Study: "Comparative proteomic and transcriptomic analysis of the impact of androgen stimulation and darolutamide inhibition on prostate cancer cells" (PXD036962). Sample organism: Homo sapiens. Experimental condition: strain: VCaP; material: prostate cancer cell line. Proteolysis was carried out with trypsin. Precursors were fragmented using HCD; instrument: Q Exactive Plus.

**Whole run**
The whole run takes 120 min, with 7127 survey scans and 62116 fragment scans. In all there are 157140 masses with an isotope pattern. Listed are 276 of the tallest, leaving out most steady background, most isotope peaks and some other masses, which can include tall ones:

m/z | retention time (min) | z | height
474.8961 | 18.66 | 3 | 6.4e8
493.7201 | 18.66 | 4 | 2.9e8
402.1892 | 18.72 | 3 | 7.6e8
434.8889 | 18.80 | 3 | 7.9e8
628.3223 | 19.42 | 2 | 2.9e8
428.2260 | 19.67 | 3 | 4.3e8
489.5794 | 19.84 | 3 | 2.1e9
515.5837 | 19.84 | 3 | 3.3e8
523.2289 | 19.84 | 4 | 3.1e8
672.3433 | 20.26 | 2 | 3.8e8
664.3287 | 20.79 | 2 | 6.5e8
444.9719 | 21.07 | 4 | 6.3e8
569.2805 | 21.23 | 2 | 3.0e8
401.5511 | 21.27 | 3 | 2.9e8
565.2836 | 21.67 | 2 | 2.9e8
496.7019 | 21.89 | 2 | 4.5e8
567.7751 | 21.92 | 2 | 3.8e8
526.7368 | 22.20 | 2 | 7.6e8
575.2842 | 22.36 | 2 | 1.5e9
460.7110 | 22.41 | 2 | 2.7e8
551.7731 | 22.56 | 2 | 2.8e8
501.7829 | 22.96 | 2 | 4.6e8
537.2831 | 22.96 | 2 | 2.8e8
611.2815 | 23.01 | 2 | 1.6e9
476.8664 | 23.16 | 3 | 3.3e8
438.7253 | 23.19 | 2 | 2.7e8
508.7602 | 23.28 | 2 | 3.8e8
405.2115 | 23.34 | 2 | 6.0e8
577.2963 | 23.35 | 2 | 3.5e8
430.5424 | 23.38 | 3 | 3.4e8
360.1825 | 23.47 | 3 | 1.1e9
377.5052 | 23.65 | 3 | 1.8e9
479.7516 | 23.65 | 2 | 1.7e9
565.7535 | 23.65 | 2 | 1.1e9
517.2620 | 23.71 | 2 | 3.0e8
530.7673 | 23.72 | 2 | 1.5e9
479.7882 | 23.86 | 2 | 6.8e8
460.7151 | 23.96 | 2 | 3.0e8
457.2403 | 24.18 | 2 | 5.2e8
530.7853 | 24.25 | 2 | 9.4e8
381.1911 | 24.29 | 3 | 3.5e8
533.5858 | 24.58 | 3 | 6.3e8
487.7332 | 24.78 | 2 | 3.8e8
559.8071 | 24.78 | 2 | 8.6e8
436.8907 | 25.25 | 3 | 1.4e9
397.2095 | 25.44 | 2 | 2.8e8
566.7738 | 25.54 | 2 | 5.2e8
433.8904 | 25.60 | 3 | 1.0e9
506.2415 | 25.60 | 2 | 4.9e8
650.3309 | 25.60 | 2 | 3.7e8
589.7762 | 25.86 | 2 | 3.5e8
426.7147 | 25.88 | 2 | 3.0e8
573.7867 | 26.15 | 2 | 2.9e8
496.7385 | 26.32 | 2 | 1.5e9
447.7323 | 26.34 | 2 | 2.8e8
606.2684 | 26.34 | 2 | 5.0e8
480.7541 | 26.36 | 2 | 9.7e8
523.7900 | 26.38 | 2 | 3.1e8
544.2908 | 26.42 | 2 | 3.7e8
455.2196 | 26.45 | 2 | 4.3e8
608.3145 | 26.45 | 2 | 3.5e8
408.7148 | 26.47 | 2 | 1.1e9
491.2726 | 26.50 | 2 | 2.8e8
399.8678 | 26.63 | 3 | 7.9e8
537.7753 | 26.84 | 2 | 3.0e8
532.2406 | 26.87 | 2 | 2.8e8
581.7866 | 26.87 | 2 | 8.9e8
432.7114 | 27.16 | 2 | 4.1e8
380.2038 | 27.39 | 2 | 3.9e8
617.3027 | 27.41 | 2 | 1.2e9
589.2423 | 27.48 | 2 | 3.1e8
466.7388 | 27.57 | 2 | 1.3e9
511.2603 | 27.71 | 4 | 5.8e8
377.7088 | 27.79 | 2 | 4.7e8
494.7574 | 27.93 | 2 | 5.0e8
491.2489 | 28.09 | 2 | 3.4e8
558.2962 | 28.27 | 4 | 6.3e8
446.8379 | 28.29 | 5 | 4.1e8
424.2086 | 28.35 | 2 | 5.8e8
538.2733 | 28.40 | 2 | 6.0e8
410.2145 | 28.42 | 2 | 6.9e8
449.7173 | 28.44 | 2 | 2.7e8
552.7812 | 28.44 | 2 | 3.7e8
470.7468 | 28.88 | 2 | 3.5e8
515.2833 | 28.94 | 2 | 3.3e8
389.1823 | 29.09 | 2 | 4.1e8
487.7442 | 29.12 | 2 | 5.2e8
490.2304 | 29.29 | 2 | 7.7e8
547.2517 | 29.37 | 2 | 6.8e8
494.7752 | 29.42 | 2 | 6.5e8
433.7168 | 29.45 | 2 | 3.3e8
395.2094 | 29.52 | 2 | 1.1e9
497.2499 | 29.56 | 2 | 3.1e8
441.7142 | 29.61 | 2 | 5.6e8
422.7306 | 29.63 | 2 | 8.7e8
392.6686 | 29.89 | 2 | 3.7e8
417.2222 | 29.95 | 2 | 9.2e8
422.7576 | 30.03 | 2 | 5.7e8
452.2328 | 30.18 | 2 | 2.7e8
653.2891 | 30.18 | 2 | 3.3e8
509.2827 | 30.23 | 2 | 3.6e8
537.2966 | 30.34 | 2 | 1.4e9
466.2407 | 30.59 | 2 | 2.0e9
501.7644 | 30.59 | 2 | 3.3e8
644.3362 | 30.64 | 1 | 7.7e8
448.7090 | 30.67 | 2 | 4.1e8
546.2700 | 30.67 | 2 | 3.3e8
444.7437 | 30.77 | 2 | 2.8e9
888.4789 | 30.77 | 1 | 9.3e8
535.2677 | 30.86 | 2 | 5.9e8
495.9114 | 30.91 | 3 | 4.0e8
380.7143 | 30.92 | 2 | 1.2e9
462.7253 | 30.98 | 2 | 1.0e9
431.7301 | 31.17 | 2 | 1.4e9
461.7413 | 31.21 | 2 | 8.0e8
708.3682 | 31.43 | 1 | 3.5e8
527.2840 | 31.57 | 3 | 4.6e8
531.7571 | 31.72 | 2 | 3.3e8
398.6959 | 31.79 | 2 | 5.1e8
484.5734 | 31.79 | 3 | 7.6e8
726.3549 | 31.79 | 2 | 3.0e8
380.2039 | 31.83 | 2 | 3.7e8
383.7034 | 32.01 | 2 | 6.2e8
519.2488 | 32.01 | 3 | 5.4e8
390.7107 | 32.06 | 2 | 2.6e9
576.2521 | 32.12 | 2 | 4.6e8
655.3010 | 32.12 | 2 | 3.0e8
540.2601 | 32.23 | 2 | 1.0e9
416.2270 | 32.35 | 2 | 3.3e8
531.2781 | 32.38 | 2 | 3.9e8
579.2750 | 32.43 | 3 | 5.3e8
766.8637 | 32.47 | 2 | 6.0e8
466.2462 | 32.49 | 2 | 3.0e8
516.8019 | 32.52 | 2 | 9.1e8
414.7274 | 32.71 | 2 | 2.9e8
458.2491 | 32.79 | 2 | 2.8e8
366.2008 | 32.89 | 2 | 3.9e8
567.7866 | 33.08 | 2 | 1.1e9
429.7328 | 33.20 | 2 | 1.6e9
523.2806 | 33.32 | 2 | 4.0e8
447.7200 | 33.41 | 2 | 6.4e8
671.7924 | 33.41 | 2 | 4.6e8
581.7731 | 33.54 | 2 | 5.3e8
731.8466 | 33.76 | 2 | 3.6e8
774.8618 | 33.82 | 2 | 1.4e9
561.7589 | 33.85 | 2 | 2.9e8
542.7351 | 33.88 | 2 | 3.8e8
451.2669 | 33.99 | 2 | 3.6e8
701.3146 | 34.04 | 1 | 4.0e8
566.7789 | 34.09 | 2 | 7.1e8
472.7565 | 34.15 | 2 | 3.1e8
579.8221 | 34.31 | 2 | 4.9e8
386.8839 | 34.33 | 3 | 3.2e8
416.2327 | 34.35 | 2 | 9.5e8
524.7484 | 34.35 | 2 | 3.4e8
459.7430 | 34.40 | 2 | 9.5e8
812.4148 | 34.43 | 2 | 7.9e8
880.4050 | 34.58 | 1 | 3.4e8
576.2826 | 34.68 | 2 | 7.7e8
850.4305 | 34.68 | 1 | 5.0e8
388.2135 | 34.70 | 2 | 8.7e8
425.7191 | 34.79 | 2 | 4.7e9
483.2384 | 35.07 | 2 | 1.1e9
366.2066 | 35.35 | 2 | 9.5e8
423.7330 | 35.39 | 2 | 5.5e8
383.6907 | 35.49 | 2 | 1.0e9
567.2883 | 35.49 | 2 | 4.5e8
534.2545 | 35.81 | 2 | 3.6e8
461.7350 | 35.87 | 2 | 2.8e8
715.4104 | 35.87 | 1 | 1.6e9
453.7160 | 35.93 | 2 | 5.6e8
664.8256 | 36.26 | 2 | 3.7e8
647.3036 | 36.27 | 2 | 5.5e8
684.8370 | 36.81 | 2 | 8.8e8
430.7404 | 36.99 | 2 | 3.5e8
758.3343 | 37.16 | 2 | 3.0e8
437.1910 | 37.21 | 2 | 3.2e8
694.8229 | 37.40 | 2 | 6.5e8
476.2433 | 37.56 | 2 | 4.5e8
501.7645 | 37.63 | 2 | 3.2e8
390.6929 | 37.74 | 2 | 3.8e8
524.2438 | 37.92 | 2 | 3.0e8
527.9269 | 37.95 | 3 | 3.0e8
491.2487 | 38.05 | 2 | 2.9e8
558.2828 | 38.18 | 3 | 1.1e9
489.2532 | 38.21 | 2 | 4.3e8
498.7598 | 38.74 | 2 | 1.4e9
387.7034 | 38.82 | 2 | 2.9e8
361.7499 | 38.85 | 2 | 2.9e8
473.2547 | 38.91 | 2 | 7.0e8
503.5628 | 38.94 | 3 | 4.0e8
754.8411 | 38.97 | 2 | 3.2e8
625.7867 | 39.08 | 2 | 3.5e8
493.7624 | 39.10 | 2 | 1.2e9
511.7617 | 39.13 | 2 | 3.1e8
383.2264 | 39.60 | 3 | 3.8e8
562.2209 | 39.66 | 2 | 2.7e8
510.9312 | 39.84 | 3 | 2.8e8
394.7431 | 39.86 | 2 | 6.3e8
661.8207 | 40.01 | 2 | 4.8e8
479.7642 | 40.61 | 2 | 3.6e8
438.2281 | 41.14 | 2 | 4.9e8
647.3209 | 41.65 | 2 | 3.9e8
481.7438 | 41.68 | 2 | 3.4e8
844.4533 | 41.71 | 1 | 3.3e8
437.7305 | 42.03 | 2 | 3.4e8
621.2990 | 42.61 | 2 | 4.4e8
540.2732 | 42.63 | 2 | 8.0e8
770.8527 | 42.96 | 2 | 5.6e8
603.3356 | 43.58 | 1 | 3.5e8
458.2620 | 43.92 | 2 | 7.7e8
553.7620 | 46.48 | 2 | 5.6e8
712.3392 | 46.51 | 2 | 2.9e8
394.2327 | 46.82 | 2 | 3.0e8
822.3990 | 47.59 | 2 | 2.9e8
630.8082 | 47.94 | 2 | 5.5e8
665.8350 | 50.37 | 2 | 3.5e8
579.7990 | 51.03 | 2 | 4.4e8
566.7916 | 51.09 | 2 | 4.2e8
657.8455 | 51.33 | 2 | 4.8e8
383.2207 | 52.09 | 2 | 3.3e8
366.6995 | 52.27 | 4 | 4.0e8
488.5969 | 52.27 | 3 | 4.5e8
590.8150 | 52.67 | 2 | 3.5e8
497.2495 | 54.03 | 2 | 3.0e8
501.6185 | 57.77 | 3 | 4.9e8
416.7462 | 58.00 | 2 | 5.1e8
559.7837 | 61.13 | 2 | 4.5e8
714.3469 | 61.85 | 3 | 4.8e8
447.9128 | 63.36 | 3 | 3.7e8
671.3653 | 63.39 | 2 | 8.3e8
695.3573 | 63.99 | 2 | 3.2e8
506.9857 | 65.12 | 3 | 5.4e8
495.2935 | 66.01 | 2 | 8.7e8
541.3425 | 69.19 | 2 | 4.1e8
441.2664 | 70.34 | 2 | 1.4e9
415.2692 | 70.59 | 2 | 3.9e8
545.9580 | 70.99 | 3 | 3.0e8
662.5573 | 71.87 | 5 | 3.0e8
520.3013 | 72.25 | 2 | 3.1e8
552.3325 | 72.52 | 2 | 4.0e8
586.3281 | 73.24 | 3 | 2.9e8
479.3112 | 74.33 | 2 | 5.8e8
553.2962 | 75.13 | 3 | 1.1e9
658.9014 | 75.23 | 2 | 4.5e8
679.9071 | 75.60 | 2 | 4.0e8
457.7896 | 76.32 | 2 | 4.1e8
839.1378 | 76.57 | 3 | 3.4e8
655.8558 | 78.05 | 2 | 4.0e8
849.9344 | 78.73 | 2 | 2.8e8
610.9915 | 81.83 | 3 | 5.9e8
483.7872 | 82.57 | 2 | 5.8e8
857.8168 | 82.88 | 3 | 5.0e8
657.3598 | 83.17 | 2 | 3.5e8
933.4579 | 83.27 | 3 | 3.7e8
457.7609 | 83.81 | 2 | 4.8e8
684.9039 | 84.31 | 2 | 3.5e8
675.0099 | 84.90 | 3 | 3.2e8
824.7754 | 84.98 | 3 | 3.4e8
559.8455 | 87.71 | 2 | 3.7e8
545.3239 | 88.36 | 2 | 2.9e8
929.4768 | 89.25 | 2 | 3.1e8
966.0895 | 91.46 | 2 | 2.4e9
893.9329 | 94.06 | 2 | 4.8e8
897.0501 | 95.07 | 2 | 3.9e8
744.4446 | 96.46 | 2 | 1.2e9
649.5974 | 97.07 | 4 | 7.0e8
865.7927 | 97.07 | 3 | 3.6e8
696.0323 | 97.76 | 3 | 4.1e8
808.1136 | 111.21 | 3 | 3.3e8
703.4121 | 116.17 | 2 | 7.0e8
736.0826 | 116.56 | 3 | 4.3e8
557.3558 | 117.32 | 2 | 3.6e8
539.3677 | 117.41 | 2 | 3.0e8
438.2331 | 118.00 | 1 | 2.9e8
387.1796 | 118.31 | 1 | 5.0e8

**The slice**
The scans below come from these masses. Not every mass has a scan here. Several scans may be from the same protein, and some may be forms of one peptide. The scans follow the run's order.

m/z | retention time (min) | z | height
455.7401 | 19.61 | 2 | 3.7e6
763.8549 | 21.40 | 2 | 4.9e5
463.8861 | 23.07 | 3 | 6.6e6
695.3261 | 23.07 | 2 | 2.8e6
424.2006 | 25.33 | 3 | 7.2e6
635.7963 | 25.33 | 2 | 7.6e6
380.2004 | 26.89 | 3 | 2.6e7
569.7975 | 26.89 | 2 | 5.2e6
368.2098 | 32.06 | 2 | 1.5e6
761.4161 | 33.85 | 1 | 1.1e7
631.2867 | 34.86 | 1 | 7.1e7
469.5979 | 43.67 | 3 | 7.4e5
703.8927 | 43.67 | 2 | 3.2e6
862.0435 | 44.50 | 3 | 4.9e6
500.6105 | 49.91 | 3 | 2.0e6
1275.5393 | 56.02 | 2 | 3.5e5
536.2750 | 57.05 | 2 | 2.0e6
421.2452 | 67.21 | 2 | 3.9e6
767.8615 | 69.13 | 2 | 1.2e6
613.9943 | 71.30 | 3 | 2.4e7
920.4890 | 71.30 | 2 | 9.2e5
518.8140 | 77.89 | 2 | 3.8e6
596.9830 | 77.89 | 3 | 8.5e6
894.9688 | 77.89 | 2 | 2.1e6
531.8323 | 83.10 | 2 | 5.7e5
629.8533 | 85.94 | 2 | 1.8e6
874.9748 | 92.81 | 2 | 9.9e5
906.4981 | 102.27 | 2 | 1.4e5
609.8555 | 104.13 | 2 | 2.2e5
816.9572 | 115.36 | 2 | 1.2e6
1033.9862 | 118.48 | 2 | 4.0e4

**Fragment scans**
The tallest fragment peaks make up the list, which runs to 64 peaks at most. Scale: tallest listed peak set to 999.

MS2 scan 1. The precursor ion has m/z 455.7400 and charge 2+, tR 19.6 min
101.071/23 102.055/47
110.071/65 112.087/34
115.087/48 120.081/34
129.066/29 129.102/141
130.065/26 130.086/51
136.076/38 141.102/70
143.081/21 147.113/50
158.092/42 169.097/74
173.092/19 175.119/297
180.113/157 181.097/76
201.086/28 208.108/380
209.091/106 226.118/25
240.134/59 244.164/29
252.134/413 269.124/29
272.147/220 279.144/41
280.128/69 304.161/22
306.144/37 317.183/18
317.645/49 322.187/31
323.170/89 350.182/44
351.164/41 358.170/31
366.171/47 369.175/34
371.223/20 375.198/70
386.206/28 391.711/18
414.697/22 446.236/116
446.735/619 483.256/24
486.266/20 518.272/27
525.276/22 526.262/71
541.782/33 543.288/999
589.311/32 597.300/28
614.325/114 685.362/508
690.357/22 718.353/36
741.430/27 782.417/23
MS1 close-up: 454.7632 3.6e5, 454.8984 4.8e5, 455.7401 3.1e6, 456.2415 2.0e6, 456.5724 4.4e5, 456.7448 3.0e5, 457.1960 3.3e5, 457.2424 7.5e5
Assigned peaks:
175.119,y1
304.161,y2
375.198,y3
446.236,y4
543.288,y5
272.147,y5²⁺
614.325,y6
685.362,y7
782.417,y8
391.711,y8²⁺
226.118,b2
158.092,y1-NH3
358.170,y3-NH3
525.276,y5-H2O
526.262,y5-NH3
597.300,y6-NH3
208.108,b2-H2O
209.091,b2-NH3
279.144,b3-H2O
280.128,b3-NH3
350.182,b4-H2O
351.164,b4-NH3
518.272,b6-H2O
589.311,b7-H2O
718.353,b8-H2O
101.071,a1
446.735,prec-H2O²⁺
115.087,AA-CO internal
141.102,PA-CO internal
143.081,AA internal
169.097,PA internal
173.092,AE-CO internal
201.086,AE internal
240.134,PAA internal
369.175,PAAE internal
102.055,imm. E
112.087,imm. R-NH3
Plausible peptides:
  QPAAPAAER - near certain

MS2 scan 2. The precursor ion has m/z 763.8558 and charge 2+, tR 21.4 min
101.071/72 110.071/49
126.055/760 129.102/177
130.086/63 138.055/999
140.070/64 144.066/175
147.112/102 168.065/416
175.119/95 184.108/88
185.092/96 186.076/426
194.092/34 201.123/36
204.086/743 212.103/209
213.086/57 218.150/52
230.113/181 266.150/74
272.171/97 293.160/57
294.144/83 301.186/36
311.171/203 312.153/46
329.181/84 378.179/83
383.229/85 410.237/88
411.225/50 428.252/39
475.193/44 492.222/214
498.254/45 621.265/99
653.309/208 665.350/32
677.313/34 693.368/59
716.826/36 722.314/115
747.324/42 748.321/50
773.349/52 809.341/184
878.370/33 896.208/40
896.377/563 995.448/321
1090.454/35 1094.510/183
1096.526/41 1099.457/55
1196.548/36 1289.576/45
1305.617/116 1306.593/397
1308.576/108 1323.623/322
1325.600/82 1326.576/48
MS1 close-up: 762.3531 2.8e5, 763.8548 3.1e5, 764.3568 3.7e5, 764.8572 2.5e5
Assigned peaks:
147.112,y1
218.150,y2
378.179,y3
492.222,y4
621.265,y5
722.314,y6
809.341,y7
896.377,y8
995.448,y9
1094.510,y10
230.113,b2
329.181,b3
428.252,b4
129.102,y1-H2O
130.086,y1-NH3
201.123,y2-NH3
475.193,y4-NH3
878.370,y8-H2O
212.103,b2-H2O
213.086,b2-NH3
311.171,b3-H2O
312.153,b3-NH3
410.237,b4-H2O
411.225,b4-NH3
498.254,b5-NH3
101.071,a1
301.186,a3
138.055,oxonium HexNAc fragment
144.066,oxonium HexNAc fragment
168.065,oxonium HexNAc-2H2O
186.076,oxonium HexNAc-H2O
204.086,oxonium HexNAc
1323.623,Y0
Plausible peptides:
  QTVVSSTENC[Carbamidomethyl]AK with O-linked sugar of composition HexNAc1 (+203.079 Da); the site is not settled - very likely

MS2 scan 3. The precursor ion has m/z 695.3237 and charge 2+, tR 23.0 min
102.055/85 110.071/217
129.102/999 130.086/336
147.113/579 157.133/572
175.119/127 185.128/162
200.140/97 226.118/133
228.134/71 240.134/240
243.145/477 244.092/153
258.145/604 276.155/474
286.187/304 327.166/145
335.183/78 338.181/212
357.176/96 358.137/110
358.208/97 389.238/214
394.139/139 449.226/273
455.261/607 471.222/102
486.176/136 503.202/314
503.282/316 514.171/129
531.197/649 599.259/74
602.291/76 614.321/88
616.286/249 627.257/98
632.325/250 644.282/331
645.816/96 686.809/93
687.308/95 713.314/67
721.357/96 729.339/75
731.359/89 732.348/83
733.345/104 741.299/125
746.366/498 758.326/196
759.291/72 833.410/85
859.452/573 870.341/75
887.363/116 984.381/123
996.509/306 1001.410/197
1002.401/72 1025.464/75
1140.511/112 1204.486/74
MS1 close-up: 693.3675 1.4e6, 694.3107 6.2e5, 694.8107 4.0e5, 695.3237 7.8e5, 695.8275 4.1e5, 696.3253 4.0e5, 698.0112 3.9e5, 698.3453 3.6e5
Assigned peaks:
147.113,y1
276.155,y2
389.238,y3
503.282,y4
632.325,y5
746.366,y6
859.452,y7
996.509,y8
243.145,b2
394.139,b3
531.197,b4
644.282,b5
758.326,b6
887.363,b7
1001.410,b8
129.102,y1-H2O
130.086,y1-NH3
258.145,y2-H2O
729.339,y6-NH3
226.118,b2-NH3
514.171,b4-NH3
627.257,b5-NH3
741.299,b6-NH3
870.341,b7-NH3
984.381,b8-NH3
503.202,a4
616.286,a5
686.809,prec-NH3²⁺
200.140,LN-CO internal
228.134,LN internal
244.092,NE internal
357.176,LNE internal
358.137,NEN internal
471.222,LNEN internal
102.055,imm. E
110.071,imm. H
687.308,prec-NH3²⁺ 13C
Plausible peptides:
  KNC[Trioxidation]HLNENIEK - very likely

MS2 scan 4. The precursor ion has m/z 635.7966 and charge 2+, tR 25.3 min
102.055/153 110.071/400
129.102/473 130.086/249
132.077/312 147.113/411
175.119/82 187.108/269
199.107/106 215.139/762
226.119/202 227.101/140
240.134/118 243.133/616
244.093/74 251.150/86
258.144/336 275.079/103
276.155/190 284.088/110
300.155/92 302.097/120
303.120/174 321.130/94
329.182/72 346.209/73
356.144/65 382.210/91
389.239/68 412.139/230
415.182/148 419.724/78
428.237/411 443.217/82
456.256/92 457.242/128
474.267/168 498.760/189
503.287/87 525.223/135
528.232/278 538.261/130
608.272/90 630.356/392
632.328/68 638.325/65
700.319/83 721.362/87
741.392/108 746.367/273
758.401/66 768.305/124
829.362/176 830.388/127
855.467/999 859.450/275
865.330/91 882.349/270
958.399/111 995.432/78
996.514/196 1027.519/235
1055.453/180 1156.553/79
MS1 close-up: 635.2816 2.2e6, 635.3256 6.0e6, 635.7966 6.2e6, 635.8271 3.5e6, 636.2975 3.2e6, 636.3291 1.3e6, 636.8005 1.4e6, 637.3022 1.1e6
Relative to scan 3, the neutral mass is about 119.05 Da lighter. Shared peaks include scan 3's y1, y2, y3, y4, y5, y6, y7 and y8. Shifted by that mass: scan 3's b3 to 275.079 (b2 here), b4 to 412.139 (b3 here), b5 to 525.223 (b4 here), b7 to 768.305 (b6 here), b8 to 882.349 (b7 here).
Assigned peaks:
147.113,y1
276.155,y2
389.239,y3
503.287,y4
632.328,y5
746.367,y6
859.450,y7
996.514,y8
498.760,y8²⁺
1156.553,y9
275.079,b2
412.139,b3
525.223,b4
768.305,b6
882.349,b7
995.432,b8
129.102,y1-H2O
130.086,y1-NH3
258.144,y2-H2O
865.330,b7-NH3
102.055,imm. E
110.071,imm. H
Plausible peptides:
  NC[Carbamidomethyl]HLNENIEK - near certain

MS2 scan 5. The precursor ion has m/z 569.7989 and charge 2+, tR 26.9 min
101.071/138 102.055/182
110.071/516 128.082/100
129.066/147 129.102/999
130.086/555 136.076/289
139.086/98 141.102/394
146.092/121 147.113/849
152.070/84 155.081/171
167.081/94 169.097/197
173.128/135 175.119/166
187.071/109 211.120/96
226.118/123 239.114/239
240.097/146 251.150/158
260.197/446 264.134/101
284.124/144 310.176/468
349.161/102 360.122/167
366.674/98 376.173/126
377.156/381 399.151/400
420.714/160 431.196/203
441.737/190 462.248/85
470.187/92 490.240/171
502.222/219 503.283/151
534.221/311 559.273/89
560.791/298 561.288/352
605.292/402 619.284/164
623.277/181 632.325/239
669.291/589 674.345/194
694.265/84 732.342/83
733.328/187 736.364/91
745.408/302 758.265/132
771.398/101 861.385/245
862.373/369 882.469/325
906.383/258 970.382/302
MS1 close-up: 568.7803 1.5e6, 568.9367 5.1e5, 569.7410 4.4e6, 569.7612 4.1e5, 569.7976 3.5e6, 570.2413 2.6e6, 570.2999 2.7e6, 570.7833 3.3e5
Assigned peaks:
147.113,y1
260.197,y2
503.283,y4
632.325,y5
745.408,y6
882.469,y7
441.737,y7²⁺
129.102,y1-H2O
130.086,y1-NH3
239.114,b2-H2O
240.097,b2-NH3
376.173,b3-H2O
377.156,b3-NH3
490.240,b4-NH3
619.284,b5-NH3
732.342,b6-H2O
733.328,b6-NH3
366.674,b6-H2O²⁺
861.385,b7-H2O
862.373,b7-NH3
431.196,b7-H2O²⁺
101.071,a1
560.791,prec-H2O²⁺
561.288,prec-NH3²⁺
251.150,HL internal
102.055,imm. E
110.071,imm. H
Plausible peptides:
  QQHLENELK - near certain

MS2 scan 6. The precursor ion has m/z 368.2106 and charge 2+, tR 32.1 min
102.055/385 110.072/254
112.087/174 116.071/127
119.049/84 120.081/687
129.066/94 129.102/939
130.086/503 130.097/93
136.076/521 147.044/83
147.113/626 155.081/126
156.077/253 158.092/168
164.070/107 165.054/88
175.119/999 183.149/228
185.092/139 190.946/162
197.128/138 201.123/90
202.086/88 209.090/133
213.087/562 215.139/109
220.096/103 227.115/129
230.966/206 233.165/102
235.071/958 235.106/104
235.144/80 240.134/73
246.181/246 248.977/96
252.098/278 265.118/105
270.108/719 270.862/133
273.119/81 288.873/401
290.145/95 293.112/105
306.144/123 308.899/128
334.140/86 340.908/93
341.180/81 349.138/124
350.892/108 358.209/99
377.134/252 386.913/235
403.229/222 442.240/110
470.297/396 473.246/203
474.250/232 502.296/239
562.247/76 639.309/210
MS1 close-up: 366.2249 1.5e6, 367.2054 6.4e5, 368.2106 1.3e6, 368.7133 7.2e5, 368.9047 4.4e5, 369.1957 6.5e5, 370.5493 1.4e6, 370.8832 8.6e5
Assigned peaks:
175.119,y1
306.144,b3
158.092,y1-NH3
112.087,imm. R-NH3
120.081,imm. F
Plausible peptides:
  TGFLAAR - likely

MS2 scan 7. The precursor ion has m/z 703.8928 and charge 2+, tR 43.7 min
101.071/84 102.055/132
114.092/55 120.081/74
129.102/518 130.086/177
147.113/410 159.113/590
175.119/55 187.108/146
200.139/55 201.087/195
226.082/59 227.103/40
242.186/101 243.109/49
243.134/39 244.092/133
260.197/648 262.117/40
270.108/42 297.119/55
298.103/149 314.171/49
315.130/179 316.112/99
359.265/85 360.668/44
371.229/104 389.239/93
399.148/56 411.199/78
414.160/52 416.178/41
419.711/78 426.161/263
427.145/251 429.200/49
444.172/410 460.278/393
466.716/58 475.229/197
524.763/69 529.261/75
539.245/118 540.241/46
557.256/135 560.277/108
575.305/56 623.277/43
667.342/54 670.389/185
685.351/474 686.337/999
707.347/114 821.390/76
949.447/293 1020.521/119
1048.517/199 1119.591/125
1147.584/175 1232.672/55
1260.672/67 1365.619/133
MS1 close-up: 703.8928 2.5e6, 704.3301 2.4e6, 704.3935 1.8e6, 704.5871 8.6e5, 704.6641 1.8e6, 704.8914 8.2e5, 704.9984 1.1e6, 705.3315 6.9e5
Assigned peaks:
147.113,y1
260.197,y2
359.265,y3
560.277,b5
707.347,b6
821.390,b7
411.199,b7²⁺
949.447,b8
475.229,b8²⁺
1048.517,b9
524.763,b9²⁺
1147.584,b10
1260.672,b11
129.102,y1-H2O
130.086,y1-NH3
242.186,y2-H2O
1232.672,y11-H2O
466.716,b8-NH3²⁺
1020.521,a9
1119.591,a10
101.071,imm. Q
120.081,imm. F
Plausible peptides:
  RTNSTFNQVVLK - near certain

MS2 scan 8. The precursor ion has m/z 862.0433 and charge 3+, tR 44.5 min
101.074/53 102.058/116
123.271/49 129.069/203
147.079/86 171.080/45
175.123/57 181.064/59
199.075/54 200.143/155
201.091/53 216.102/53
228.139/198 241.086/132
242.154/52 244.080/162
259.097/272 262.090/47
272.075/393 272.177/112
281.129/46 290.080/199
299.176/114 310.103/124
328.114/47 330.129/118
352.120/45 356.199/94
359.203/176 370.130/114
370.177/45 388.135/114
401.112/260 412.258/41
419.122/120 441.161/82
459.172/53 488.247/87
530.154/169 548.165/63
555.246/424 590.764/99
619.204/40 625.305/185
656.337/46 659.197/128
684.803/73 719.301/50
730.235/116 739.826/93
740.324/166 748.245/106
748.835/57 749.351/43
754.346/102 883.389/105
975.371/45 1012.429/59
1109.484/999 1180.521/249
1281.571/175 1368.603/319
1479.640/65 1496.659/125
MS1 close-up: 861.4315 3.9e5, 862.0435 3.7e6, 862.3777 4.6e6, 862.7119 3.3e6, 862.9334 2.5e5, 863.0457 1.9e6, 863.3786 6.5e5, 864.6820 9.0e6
Assigned peaks:
359.203,y3
488.247,y4
625.305,y5
754.346,y6
883.389,y7
1012.429,y8
1109.484,y9
555.246,y9²⁺
1180.521,y10
590.764,y10²⁺
1281.571,y11
1368.603,y12
684.803,y12²⁺
1496.659,y13
748.835,y13²⁺
290.080,b2
419.122,b3
548.165,b4
748.245,b6
975.371,b8
1479.640,y13-NH3
739.826,y13-H2O²⁺
740.324,y13-NH3²⁺
401.112,b3-H2O
530.154,b4-H2O
659.197,b5-H2O
730.235,b6-H2O
330.129,EEA internal
388.135,EEE internal
412.258,AINI internal
459.172,EEEA internal
Plausible peptides:
  EC[Carbamidomethyl]EEEAINIQSTAPEEEHESPR - near certain

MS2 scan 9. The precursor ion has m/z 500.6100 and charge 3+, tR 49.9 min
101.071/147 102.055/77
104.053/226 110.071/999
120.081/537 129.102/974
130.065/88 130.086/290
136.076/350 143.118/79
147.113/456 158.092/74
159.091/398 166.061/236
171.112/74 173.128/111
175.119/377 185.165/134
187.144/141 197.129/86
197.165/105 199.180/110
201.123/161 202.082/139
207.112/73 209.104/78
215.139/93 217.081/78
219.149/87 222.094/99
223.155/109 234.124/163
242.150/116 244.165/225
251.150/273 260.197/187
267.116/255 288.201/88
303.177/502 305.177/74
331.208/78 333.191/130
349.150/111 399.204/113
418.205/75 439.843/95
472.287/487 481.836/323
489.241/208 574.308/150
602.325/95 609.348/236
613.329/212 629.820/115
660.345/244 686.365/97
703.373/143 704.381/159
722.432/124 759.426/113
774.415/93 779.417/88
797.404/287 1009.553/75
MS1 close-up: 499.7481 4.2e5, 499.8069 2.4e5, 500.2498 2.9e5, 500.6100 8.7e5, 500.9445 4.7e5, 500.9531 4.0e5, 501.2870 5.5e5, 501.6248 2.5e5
Assigned peaks:
147.113,y1
333.191,y2
660.345,y5
797.404,y6
399.204,y6²⁺
629.820,y10²⁺
686.365,y11²⁺
129.102,y1-H2O
130.086,y1-NH3
349.150,SNF internal
101.071,imm. Q
110.071,imm. H
120.081,imm. F
159.091,imm. W
Plausible peptides:
  KLSNFLHAQQWK - very likely
Another precursor seems to contribute: KQLQDIATLADQR [z=3] - y1 175.119, y2 303.177, y3 418.205, y4 489.241, y5 602.325, b5 613.329, y6 703.373, y7 774.415

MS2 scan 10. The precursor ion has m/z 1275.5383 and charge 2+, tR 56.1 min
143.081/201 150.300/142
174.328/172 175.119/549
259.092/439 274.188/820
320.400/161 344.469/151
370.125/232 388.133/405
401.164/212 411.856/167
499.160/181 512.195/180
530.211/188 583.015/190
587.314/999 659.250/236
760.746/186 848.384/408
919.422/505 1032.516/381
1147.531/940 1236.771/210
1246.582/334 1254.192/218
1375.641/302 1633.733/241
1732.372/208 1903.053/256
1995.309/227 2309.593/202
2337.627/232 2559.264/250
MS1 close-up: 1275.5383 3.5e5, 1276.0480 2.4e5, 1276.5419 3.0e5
Assigned peaks:
175.119,y1
274.188,y2
587.314,y5
848.384,y7
919.422,y8
1032.516,y9
1147.531,y10
1375.641,y12
1633.733,y14
143.081,b2
401.164,b4
530.211,b5
659.250,b6
512.195,b5-H2O
259.092,EE internal
370.125,EEE-H2O internal
388.133,EEE internal
Plausible peptides:
  AAEEEEEEEEEVDLAC[Carbamidomethyl]TPTDVR - near certain

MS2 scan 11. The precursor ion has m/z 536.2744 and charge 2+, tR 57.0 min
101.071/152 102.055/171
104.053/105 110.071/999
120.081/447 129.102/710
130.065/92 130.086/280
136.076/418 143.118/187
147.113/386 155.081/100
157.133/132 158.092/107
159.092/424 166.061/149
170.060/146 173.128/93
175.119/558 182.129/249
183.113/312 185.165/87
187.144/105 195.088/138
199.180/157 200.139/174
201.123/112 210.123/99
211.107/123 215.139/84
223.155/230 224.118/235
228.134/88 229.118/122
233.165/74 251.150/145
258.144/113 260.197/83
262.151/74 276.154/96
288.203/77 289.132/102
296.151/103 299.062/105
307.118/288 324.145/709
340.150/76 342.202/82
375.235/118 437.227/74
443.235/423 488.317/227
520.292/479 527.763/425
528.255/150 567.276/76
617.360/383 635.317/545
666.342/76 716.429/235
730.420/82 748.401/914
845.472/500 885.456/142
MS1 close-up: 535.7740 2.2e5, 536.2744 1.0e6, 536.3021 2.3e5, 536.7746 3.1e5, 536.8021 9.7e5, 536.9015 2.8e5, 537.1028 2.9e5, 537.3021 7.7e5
Assigned peaks:
175.119,y1
520.292,y4
635.317,y5
748.401,y6
885.456,y7
443.235,y7²⁺
324.145,b2
437.227,b3
158.092,y1-NH3
289.132,y2-NH3
296.151,a2
527.763,prec-NH3²⁺
187.144,TI-CO internal
201.123,ID-CO internal
215.139,TI internal
223.155,HI-CO internal
229.118,ID internal
251.150,HI internal
104.053,imm. M
110.071,imm. H
159.092,imm. W
Plausible peptides:
  WHIDTIMR - near certain

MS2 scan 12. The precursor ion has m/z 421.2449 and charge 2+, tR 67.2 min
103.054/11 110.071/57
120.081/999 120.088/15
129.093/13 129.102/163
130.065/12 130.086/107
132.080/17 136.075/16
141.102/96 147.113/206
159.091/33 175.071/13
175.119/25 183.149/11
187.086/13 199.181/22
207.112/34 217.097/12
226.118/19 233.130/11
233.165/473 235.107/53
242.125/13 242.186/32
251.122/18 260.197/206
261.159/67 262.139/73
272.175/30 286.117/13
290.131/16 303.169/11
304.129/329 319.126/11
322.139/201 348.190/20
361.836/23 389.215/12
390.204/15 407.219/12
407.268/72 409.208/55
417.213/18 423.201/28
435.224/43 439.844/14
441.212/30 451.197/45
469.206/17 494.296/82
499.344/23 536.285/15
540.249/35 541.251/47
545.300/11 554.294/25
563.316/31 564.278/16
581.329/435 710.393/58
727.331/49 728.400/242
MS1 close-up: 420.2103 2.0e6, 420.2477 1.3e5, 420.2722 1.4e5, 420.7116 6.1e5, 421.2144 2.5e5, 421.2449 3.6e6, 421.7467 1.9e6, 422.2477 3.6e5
Assigned peaks:
147.113,y1
260.197,y2
407.268,y3
494.296,y4
581.329,y5
728.400,y6
261.159,b2
348.190,b3
435.224,b4
129.102,y1-H2O
130.086,y1-NH3
242.186,y2-H2O
563.316,y5-H2O
710.393,y6-H2O
417.213,b4-H2O
564.278,b5-H2O
233.165,a2
175.071,SS internal
207.112,FS-CO internal
217.097,FS-H2O internal
235.107,FS internal
304.129,FSS-H2O internal
322.139,FSS internal
469.206,FSSF internal
120.081,imm. F
Plausible peptides:
  LFSSFLK - near certain

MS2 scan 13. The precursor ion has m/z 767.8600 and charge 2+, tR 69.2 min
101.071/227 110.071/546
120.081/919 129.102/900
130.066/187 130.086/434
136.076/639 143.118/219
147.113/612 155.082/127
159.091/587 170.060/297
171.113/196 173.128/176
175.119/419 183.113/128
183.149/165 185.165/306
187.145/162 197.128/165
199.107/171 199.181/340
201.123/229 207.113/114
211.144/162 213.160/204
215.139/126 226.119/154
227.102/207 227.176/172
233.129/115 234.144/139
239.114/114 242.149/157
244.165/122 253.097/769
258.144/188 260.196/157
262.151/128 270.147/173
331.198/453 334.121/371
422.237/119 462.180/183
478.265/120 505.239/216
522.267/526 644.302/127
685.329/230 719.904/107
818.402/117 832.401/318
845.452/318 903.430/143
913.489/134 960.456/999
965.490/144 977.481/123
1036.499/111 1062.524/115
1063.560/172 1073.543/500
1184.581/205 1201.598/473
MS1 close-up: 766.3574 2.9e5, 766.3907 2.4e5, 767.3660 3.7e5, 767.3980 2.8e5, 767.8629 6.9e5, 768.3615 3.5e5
Assigned peaks:
175.119,y1
262.151,y2
522.267,y4
685.329,y5
832.401,y6
903.430,y7
960.456,y8
1073.543,y9
1201.598,y10
334.121,b2
462.180,b3
505.239,y4-NH3
1184.581,y10-NH3
242.149,LGA internal
101.071,imm. Q
120.081,imm. F
136.076,imm. Y
159.091,imm. W
Plausible peptides:
  WM[Oxidation]QLGAFYPYSR - near certain

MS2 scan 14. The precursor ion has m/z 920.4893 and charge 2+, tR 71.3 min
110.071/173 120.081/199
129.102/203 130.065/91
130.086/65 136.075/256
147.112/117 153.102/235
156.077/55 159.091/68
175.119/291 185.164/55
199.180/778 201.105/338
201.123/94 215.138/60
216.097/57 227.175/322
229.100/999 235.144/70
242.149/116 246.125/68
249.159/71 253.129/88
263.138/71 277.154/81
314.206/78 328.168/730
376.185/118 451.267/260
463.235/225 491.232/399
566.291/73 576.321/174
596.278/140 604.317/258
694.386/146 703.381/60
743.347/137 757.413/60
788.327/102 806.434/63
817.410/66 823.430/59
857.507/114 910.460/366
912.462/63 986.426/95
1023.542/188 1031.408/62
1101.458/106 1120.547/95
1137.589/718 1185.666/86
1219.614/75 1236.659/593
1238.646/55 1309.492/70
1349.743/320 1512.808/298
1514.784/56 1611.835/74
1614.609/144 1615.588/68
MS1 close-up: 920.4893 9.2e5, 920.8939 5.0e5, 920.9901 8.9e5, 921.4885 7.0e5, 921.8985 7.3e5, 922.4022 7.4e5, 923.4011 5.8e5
Assigned peaks:
175.119,y1
451.267,y3
566.291,y4
694.386,y5
823.430,y6
910.460,y7
1023.542,y8
1137.589,y9
1236.659,y10
1349.743,y11
1512.808,y12
806.434,y13²⁺
229.100,b2
328.168,b3
491.232,b4
604.317,b5
703.381,b6
201.105,a2
463.235,a4
576.321,a5
201.123,LS internal
235.144,VY-CO internal
249.159,YL-CO internal
263.138,VY internal
277.154,YL internal
136.075,imm. Y
Plausible peptides:
  PMVYLVNLSEKDYIR - near certain

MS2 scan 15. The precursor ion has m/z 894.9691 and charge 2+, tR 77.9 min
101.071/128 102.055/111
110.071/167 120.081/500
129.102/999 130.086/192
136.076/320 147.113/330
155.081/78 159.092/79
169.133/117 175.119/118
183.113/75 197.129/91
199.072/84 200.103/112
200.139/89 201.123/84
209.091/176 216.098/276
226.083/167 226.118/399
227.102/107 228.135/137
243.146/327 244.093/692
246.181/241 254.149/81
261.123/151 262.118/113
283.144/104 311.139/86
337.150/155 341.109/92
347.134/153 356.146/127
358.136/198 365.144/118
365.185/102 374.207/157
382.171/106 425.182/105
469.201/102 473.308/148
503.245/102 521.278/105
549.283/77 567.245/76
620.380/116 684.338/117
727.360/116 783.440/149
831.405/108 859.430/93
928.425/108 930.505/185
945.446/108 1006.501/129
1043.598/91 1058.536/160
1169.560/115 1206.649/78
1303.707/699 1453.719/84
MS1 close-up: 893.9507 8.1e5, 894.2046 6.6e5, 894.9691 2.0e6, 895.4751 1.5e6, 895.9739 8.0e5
Assigned peaks:
147.113,y1
246.181,y2
473.308,y4
620.380,y5
783.440,y6
930.505,y7
1043.598,y8
1206.649,y9
1303.707,y10
244.093,b2
358.136,b3
859.430,b7
1006.501,b8
1169.560,b9
129.102,y1-H2O
130.086,y1-NH3
226.083,b2-H2O
341.109,b3-NH3
469.201,b4-NH3
216.098,a2
200.139,NI-CO internal
228.135,NI internal
243.146,NK internal
261.123,PY internal
262.118,FN internal
283.144,FY-CO internal
311.139,FY internal
374.207,PYL internal
425.182,YFN internal
521.278,PYLF internal
684.338,PYLFY internal
831.405,PYLFYF internal
102.055,imm. E
120.081,imm. F
136.076,imm. Y
Plausible peptides:
  NENKPYLFYFNIVK - near certain

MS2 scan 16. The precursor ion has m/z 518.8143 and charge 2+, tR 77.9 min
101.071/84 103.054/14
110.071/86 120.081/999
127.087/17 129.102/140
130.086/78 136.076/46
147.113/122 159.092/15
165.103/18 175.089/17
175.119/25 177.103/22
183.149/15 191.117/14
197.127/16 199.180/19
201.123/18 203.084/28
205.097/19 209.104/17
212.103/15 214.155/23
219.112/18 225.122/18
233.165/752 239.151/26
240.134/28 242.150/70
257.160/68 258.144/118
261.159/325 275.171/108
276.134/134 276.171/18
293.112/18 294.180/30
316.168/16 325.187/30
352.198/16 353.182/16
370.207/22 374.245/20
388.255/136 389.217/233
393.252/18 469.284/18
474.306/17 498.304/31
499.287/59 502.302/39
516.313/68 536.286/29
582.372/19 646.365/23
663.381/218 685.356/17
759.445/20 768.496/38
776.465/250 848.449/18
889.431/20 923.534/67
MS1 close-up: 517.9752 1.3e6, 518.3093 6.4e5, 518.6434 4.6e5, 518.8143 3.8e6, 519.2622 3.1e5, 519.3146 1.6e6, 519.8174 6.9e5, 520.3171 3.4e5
Assigned peaks:
147.113,y1
275.171,y2
388.255,y3
516.313,y4
663.381,y5
776.465,y6
923.534,y7
261.159,b2
374.245,b3
129.102,y1-H2O
130.086,y1-NH3
257.160,y2-H2O
258.144,y2-NH3
498.304,y4-H2O
499.287,y4-NH3
759.445,y6-NH3
233.165,a2
214.155,QI-CO internal
242.150,QI internal
276.134,FQ internal
370.207,QIQ internal
389.217,LFQ internal
502.302,LFQI internal
536.286,FLFQ internal
101.071,imm. Q
120.081,imm. F
Plausible peptides:
  LFLFQIQK - near certain

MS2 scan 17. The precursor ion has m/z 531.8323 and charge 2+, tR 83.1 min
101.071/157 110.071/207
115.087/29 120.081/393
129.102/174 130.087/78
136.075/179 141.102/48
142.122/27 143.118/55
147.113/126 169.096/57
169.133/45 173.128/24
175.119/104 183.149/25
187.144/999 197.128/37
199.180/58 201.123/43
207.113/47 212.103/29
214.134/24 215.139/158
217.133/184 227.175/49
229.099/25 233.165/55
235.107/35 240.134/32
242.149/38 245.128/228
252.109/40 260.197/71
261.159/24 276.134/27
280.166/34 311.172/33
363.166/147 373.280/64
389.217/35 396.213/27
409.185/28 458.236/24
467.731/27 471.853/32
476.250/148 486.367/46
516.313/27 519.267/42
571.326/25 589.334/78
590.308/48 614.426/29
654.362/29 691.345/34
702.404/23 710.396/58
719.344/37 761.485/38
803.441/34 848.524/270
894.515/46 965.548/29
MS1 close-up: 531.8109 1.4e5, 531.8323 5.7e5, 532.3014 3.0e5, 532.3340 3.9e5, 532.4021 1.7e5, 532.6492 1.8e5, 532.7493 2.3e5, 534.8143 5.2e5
Assigned peaks:
147.113,y1
260.197,y2
373.280,y3
486.367,y4
614.426,y5
761.485,y6
848.524,y7
215.139,b2
129.102,y1-H2O
130.087,y1-NH3
197.128,b2-H2O
187.144,a2
173.128,LS-CO internal
199.180,LL-CO internal
201.123,LS internal
207.113,SF-CO internal
227.175,LL internal
235.107,SF internal
242.149,QL internal
276.134,FQ internal
363.166,SFQ internal
389.217,FQL internal
476.250,LSFQ internal
101.071,imm. Q
120.081,imm. F
Plausible peptides:
  TLSFQLLLK - near certain

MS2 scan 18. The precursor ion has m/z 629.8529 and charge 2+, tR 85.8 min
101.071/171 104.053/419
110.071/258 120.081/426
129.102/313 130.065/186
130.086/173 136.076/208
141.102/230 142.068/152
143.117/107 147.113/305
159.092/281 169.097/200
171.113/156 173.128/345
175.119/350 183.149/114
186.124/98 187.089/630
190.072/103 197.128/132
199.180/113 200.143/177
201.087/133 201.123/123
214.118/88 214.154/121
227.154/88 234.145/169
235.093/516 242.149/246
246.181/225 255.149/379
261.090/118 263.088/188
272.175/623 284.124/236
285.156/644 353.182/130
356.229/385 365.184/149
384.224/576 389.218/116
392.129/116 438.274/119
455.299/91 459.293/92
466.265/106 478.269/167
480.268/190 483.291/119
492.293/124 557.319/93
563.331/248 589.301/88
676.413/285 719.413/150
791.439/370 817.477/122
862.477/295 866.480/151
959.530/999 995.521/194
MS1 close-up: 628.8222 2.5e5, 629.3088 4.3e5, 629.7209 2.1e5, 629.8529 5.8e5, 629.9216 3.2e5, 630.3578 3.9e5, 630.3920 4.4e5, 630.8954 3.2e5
Assigned peaks:
175.119,y1
492.293,y4
563.331,y5
676.413,y6
791.439,y7
862.477,y8
959.530,y9
480.268,y9²⁺
272.175,a2
284.124,PAD internal
389.218,AFAV internal
120.081,imm. F
159.092,imm. W
Plausible peptides:
  WLPADLAFAVR - near certain

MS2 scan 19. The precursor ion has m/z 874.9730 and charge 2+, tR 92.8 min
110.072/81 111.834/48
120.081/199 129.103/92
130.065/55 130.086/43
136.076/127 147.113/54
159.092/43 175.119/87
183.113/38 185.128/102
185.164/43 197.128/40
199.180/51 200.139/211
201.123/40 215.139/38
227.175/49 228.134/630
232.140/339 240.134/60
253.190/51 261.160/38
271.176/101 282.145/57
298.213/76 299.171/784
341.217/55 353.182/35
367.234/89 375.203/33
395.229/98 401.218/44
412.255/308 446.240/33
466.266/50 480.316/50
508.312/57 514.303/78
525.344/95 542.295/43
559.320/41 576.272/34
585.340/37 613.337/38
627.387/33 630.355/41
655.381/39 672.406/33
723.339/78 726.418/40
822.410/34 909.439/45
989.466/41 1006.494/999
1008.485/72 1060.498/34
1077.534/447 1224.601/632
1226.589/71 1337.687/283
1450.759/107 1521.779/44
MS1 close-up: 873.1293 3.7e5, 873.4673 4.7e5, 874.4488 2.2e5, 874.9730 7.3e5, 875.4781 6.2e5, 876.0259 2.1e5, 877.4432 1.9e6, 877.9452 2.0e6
Assigned peaks:
175.119,y1
232.140,y2
576.272,y5
723.339,y6
822.410,y7
909.439,y8
1006.494,y9
1077.534,y10
1224.601,y11
1337.687,y12
1450.759,y13
228.134,b2
299.171,b3
412.255,b4
525.344,b5
672.406,b6
989.466,y9-NH3
1060.498,y10-NH3
282.145,b3-NH3
395.229,b4-NH3
508.312,b5-NH3
655.381,b6-NH3
726.418,b7-NH3
200.139,a2
271.176,a3
185.128,LA internal
199.180,LL-CO internal
227.175,LL internal
261.160,LF internal
298.213,LAL internal
375.203,VFQ internal
120.081,imm. F
Plausible peptides:
  NLALLFAPSVFQTDGR - near certain

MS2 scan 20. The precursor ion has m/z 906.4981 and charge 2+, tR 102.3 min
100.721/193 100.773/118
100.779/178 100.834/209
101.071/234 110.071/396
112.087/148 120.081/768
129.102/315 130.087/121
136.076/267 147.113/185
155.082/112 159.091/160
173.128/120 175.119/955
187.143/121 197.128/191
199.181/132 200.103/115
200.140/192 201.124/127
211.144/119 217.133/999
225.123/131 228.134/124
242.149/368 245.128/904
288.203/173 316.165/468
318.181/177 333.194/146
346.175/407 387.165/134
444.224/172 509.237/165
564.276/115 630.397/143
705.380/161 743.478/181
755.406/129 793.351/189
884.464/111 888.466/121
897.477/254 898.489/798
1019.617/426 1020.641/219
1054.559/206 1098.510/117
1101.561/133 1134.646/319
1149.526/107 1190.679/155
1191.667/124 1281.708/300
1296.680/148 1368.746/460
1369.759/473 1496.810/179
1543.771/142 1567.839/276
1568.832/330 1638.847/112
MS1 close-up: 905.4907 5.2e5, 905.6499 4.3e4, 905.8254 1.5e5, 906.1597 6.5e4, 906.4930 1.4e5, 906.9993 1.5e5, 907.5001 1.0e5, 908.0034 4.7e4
Assigned peaks:
175.119,y1
288.203,y2
630.397,y5
743.478,y6
1019.617,y8
1134.646,y9
1281.708,y10
1368.746,y11
1496.810,y12
1567.839,y13
245.128,b2
316.165,b3
444.224,b4
793.351,b7
217.133,a2
897.477,prec-H2O²⁺
200.103,AQ internal
242.149,QI internal
101.071,imm. Q
112.087,imm. R-NH3
120.081,imm. F
136.076,imm. Y
1369.759,y11 13C
1568.832,y13 13C
Plausible peptides:
  PFAQSFDIYLTQILR - very likely

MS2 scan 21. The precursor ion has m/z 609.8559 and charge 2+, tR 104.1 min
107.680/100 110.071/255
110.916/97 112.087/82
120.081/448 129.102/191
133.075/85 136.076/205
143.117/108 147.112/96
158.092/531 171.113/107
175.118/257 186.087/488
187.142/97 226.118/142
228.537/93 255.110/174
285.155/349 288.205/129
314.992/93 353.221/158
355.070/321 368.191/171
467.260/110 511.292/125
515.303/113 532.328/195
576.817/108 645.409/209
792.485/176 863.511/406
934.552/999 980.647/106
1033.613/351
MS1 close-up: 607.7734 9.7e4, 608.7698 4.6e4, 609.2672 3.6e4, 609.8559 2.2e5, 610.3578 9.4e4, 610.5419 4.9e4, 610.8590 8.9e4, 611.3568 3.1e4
Assigned peaks:
175.118,y1
288.205,y2
532.328,y4
645.409,y5
792.485,y6
863.511,y7
934.552,y8
1033.613,y9
186.087,b2
285.155,b3
515.303,y4-NH3
158.092,a2
143.117,AV-CO internal
171.113,AV internal
112.087,imm. R-NH3
120.081,imm. F
Plausible peptides:
  NAVAAFLLMLR - near certain

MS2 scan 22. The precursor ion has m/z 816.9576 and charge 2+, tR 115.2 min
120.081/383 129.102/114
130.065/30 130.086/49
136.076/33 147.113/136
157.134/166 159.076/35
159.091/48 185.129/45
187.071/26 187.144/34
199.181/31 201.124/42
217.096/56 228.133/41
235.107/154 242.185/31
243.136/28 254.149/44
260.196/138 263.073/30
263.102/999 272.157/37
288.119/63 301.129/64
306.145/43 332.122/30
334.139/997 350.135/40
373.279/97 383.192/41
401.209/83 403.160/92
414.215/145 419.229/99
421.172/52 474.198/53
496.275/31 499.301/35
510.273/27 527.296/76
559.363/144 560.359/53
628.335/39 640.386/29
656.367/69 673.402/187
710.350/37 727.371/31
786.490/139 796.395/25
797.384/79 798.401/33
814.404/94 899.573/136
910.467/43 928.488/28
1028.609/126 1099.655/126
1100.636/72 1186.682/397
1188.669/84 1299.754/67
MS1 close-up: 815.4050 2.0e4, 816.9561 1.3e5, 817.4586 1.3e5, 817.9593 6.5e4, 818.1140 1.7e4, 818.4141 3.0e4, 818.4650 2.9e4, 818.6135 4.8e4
Assigned peaks:
147.113,y1
260.196,y2
373.279,y3
559.363,y4
673.402,y5
786.490,y6
899.573,y7
1028.609,y8
1099.655,y9
1186.682,y10
1299.754,y11
263.102,b2
334.139,b3
129.102,y1-H2O
130.086,y1-NH3
242.185,y2-H2O
656.367,y5-NH3
235.107,a2
306.145,a3
157.134,AI-CO internal
159.076,SA internal
185.129,AI internal
187.071,DA internal
201.124,IS internal
228.133,LN internal
243.136,EL internal
288.119,SAE internal
301.129,NW internal
414.215,LNW internal
527.296,LLNW internal
120.081,imm. F
159.091,imm. W
Plausible peptides:
  FDAISAELLNWILK - near certain

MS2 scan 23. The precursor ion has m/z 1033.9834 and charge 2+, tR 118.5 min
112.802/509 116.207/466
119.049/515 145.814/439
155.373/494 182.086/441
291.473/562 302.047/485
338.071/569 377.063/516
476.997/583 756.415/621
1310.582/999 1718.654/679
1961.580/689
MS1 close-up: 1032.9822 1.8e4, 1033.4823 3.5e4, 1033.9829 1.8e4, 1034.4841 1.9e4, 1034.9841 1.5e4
Assigned peaks: -
Plausible peptides: unknown

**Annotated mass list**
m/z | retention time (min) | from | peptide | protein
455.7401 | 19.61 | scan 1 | QPAAPAAER | BPTF
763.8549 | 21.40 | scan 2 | QTVVSSTENC[Carbamidomethyl]AK and O-linked sugar of composition HexNAc1 (+203.079 Da), position not fixed by the fragments | BPTF
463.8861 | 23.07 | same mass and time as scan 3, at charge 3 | KNC[Trioxidation]HLNENIEK | IDI1
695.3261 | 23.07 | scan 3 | KNC[Trioxidation]HLNENIEK | IDI1
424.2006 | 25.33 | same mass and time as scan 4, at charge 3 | NC[Carbamidomethyl]HLNENIEK | IDI1 (or a close relative)
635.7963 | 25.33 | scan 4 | NC[Carbamidomethyl]HLNENIEK | IDI1 (or a close relative)
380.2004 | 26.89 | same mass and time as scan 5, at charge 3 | QQHLENELK | UTRN
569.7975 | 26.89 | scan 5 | QQHLENELK | UTRN
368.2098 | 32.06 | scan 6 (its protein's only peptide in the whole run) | TGFLAAR (uncertain) | NINJ2, if the peptide is right (rests on one peptide)
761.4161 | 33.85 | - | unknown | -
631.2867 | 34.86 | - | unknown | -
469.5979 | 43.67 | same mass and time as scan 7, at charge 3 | RTNSTFNQVVLK | RPL18
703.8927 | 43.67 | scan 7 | RTNSTFNQVVLK | RPL18
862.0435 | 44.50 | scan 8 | EC[Carbamidomethyl]EEEAINIQSTAPEEEHESPR | UTRN
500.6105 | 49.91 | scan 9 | KLSNFLHAQQWK | EEF2K
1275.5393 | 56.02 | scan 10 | AAEEEEEEEEEVDLAC[Carbamidomethyl]TPTDVR | CCND1
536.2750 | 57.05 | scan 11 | WHIDTIMR | AP1G1
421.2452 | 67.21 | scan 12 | LFSSFLK | EPB41
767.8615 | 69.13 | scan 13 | WM[Oxidation]QLGAFYPYSR | SI
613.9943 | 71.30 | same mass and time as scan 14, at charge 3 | PMVYLVNLSEKDYIR | OLA1
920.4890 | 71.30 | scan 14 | PMVYLVNLSEKDYIR | OLA1
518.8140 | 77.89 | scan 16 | LFLFQIQK | ZFTRAF1
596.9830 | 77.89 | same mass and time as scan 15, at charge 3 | NENKPYLFYFNIVK | SLC44A2
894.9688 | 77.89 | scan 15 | NENKPYLFYFNIVK | SLC44A2
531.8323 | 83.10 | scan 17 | TLSFQLLLK | ZFTRAF1
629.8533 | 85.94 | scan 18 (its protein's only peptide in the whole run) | WLPADLAFAVR | SLC27A3 (rests on one peptide)
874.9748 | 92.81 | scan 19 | NLALLFAPSVFQTDGR | ARAP3
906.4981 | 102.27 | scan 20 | PFAQSFDIYLTQILR | NIPBL
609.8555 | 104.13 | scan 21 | NAVAAFLLMLR | NBEAL2
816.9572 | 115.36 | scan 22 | FDAISAELLNWILK | UTRN
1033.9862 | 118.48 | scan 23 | unknown | -

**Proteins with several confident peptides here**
- Scans 1 and 2: 2 peptides of Nucleosome-remodeling factor subunit BPTF (BPTF, Q12830). These scans cover residues 11-19 and 1737-1748 of its 3046 residues.
- Scans 3 and 4: 2 peptides of Isopentenyl-diphosphate Delta-isomerase 1 (IDI1, Q13907). These scans cover residues 37-47 of its 227 residues. 1 of the peptides could also come from a close relative.
- Scans 5, 8 and 22: 3 peptides of Utrophin (UTRN, P46939). These scans cover residues 276-297, 692-705 and 897-905 of its 3433 residues.
- Scans 16 and 17: 2 peptides of Zinc finger TRAF-type-containing protein 1 (ZFTRAF1, P0DTL6). These scans cover residues 324-332 and 397-404 of its 404 residues.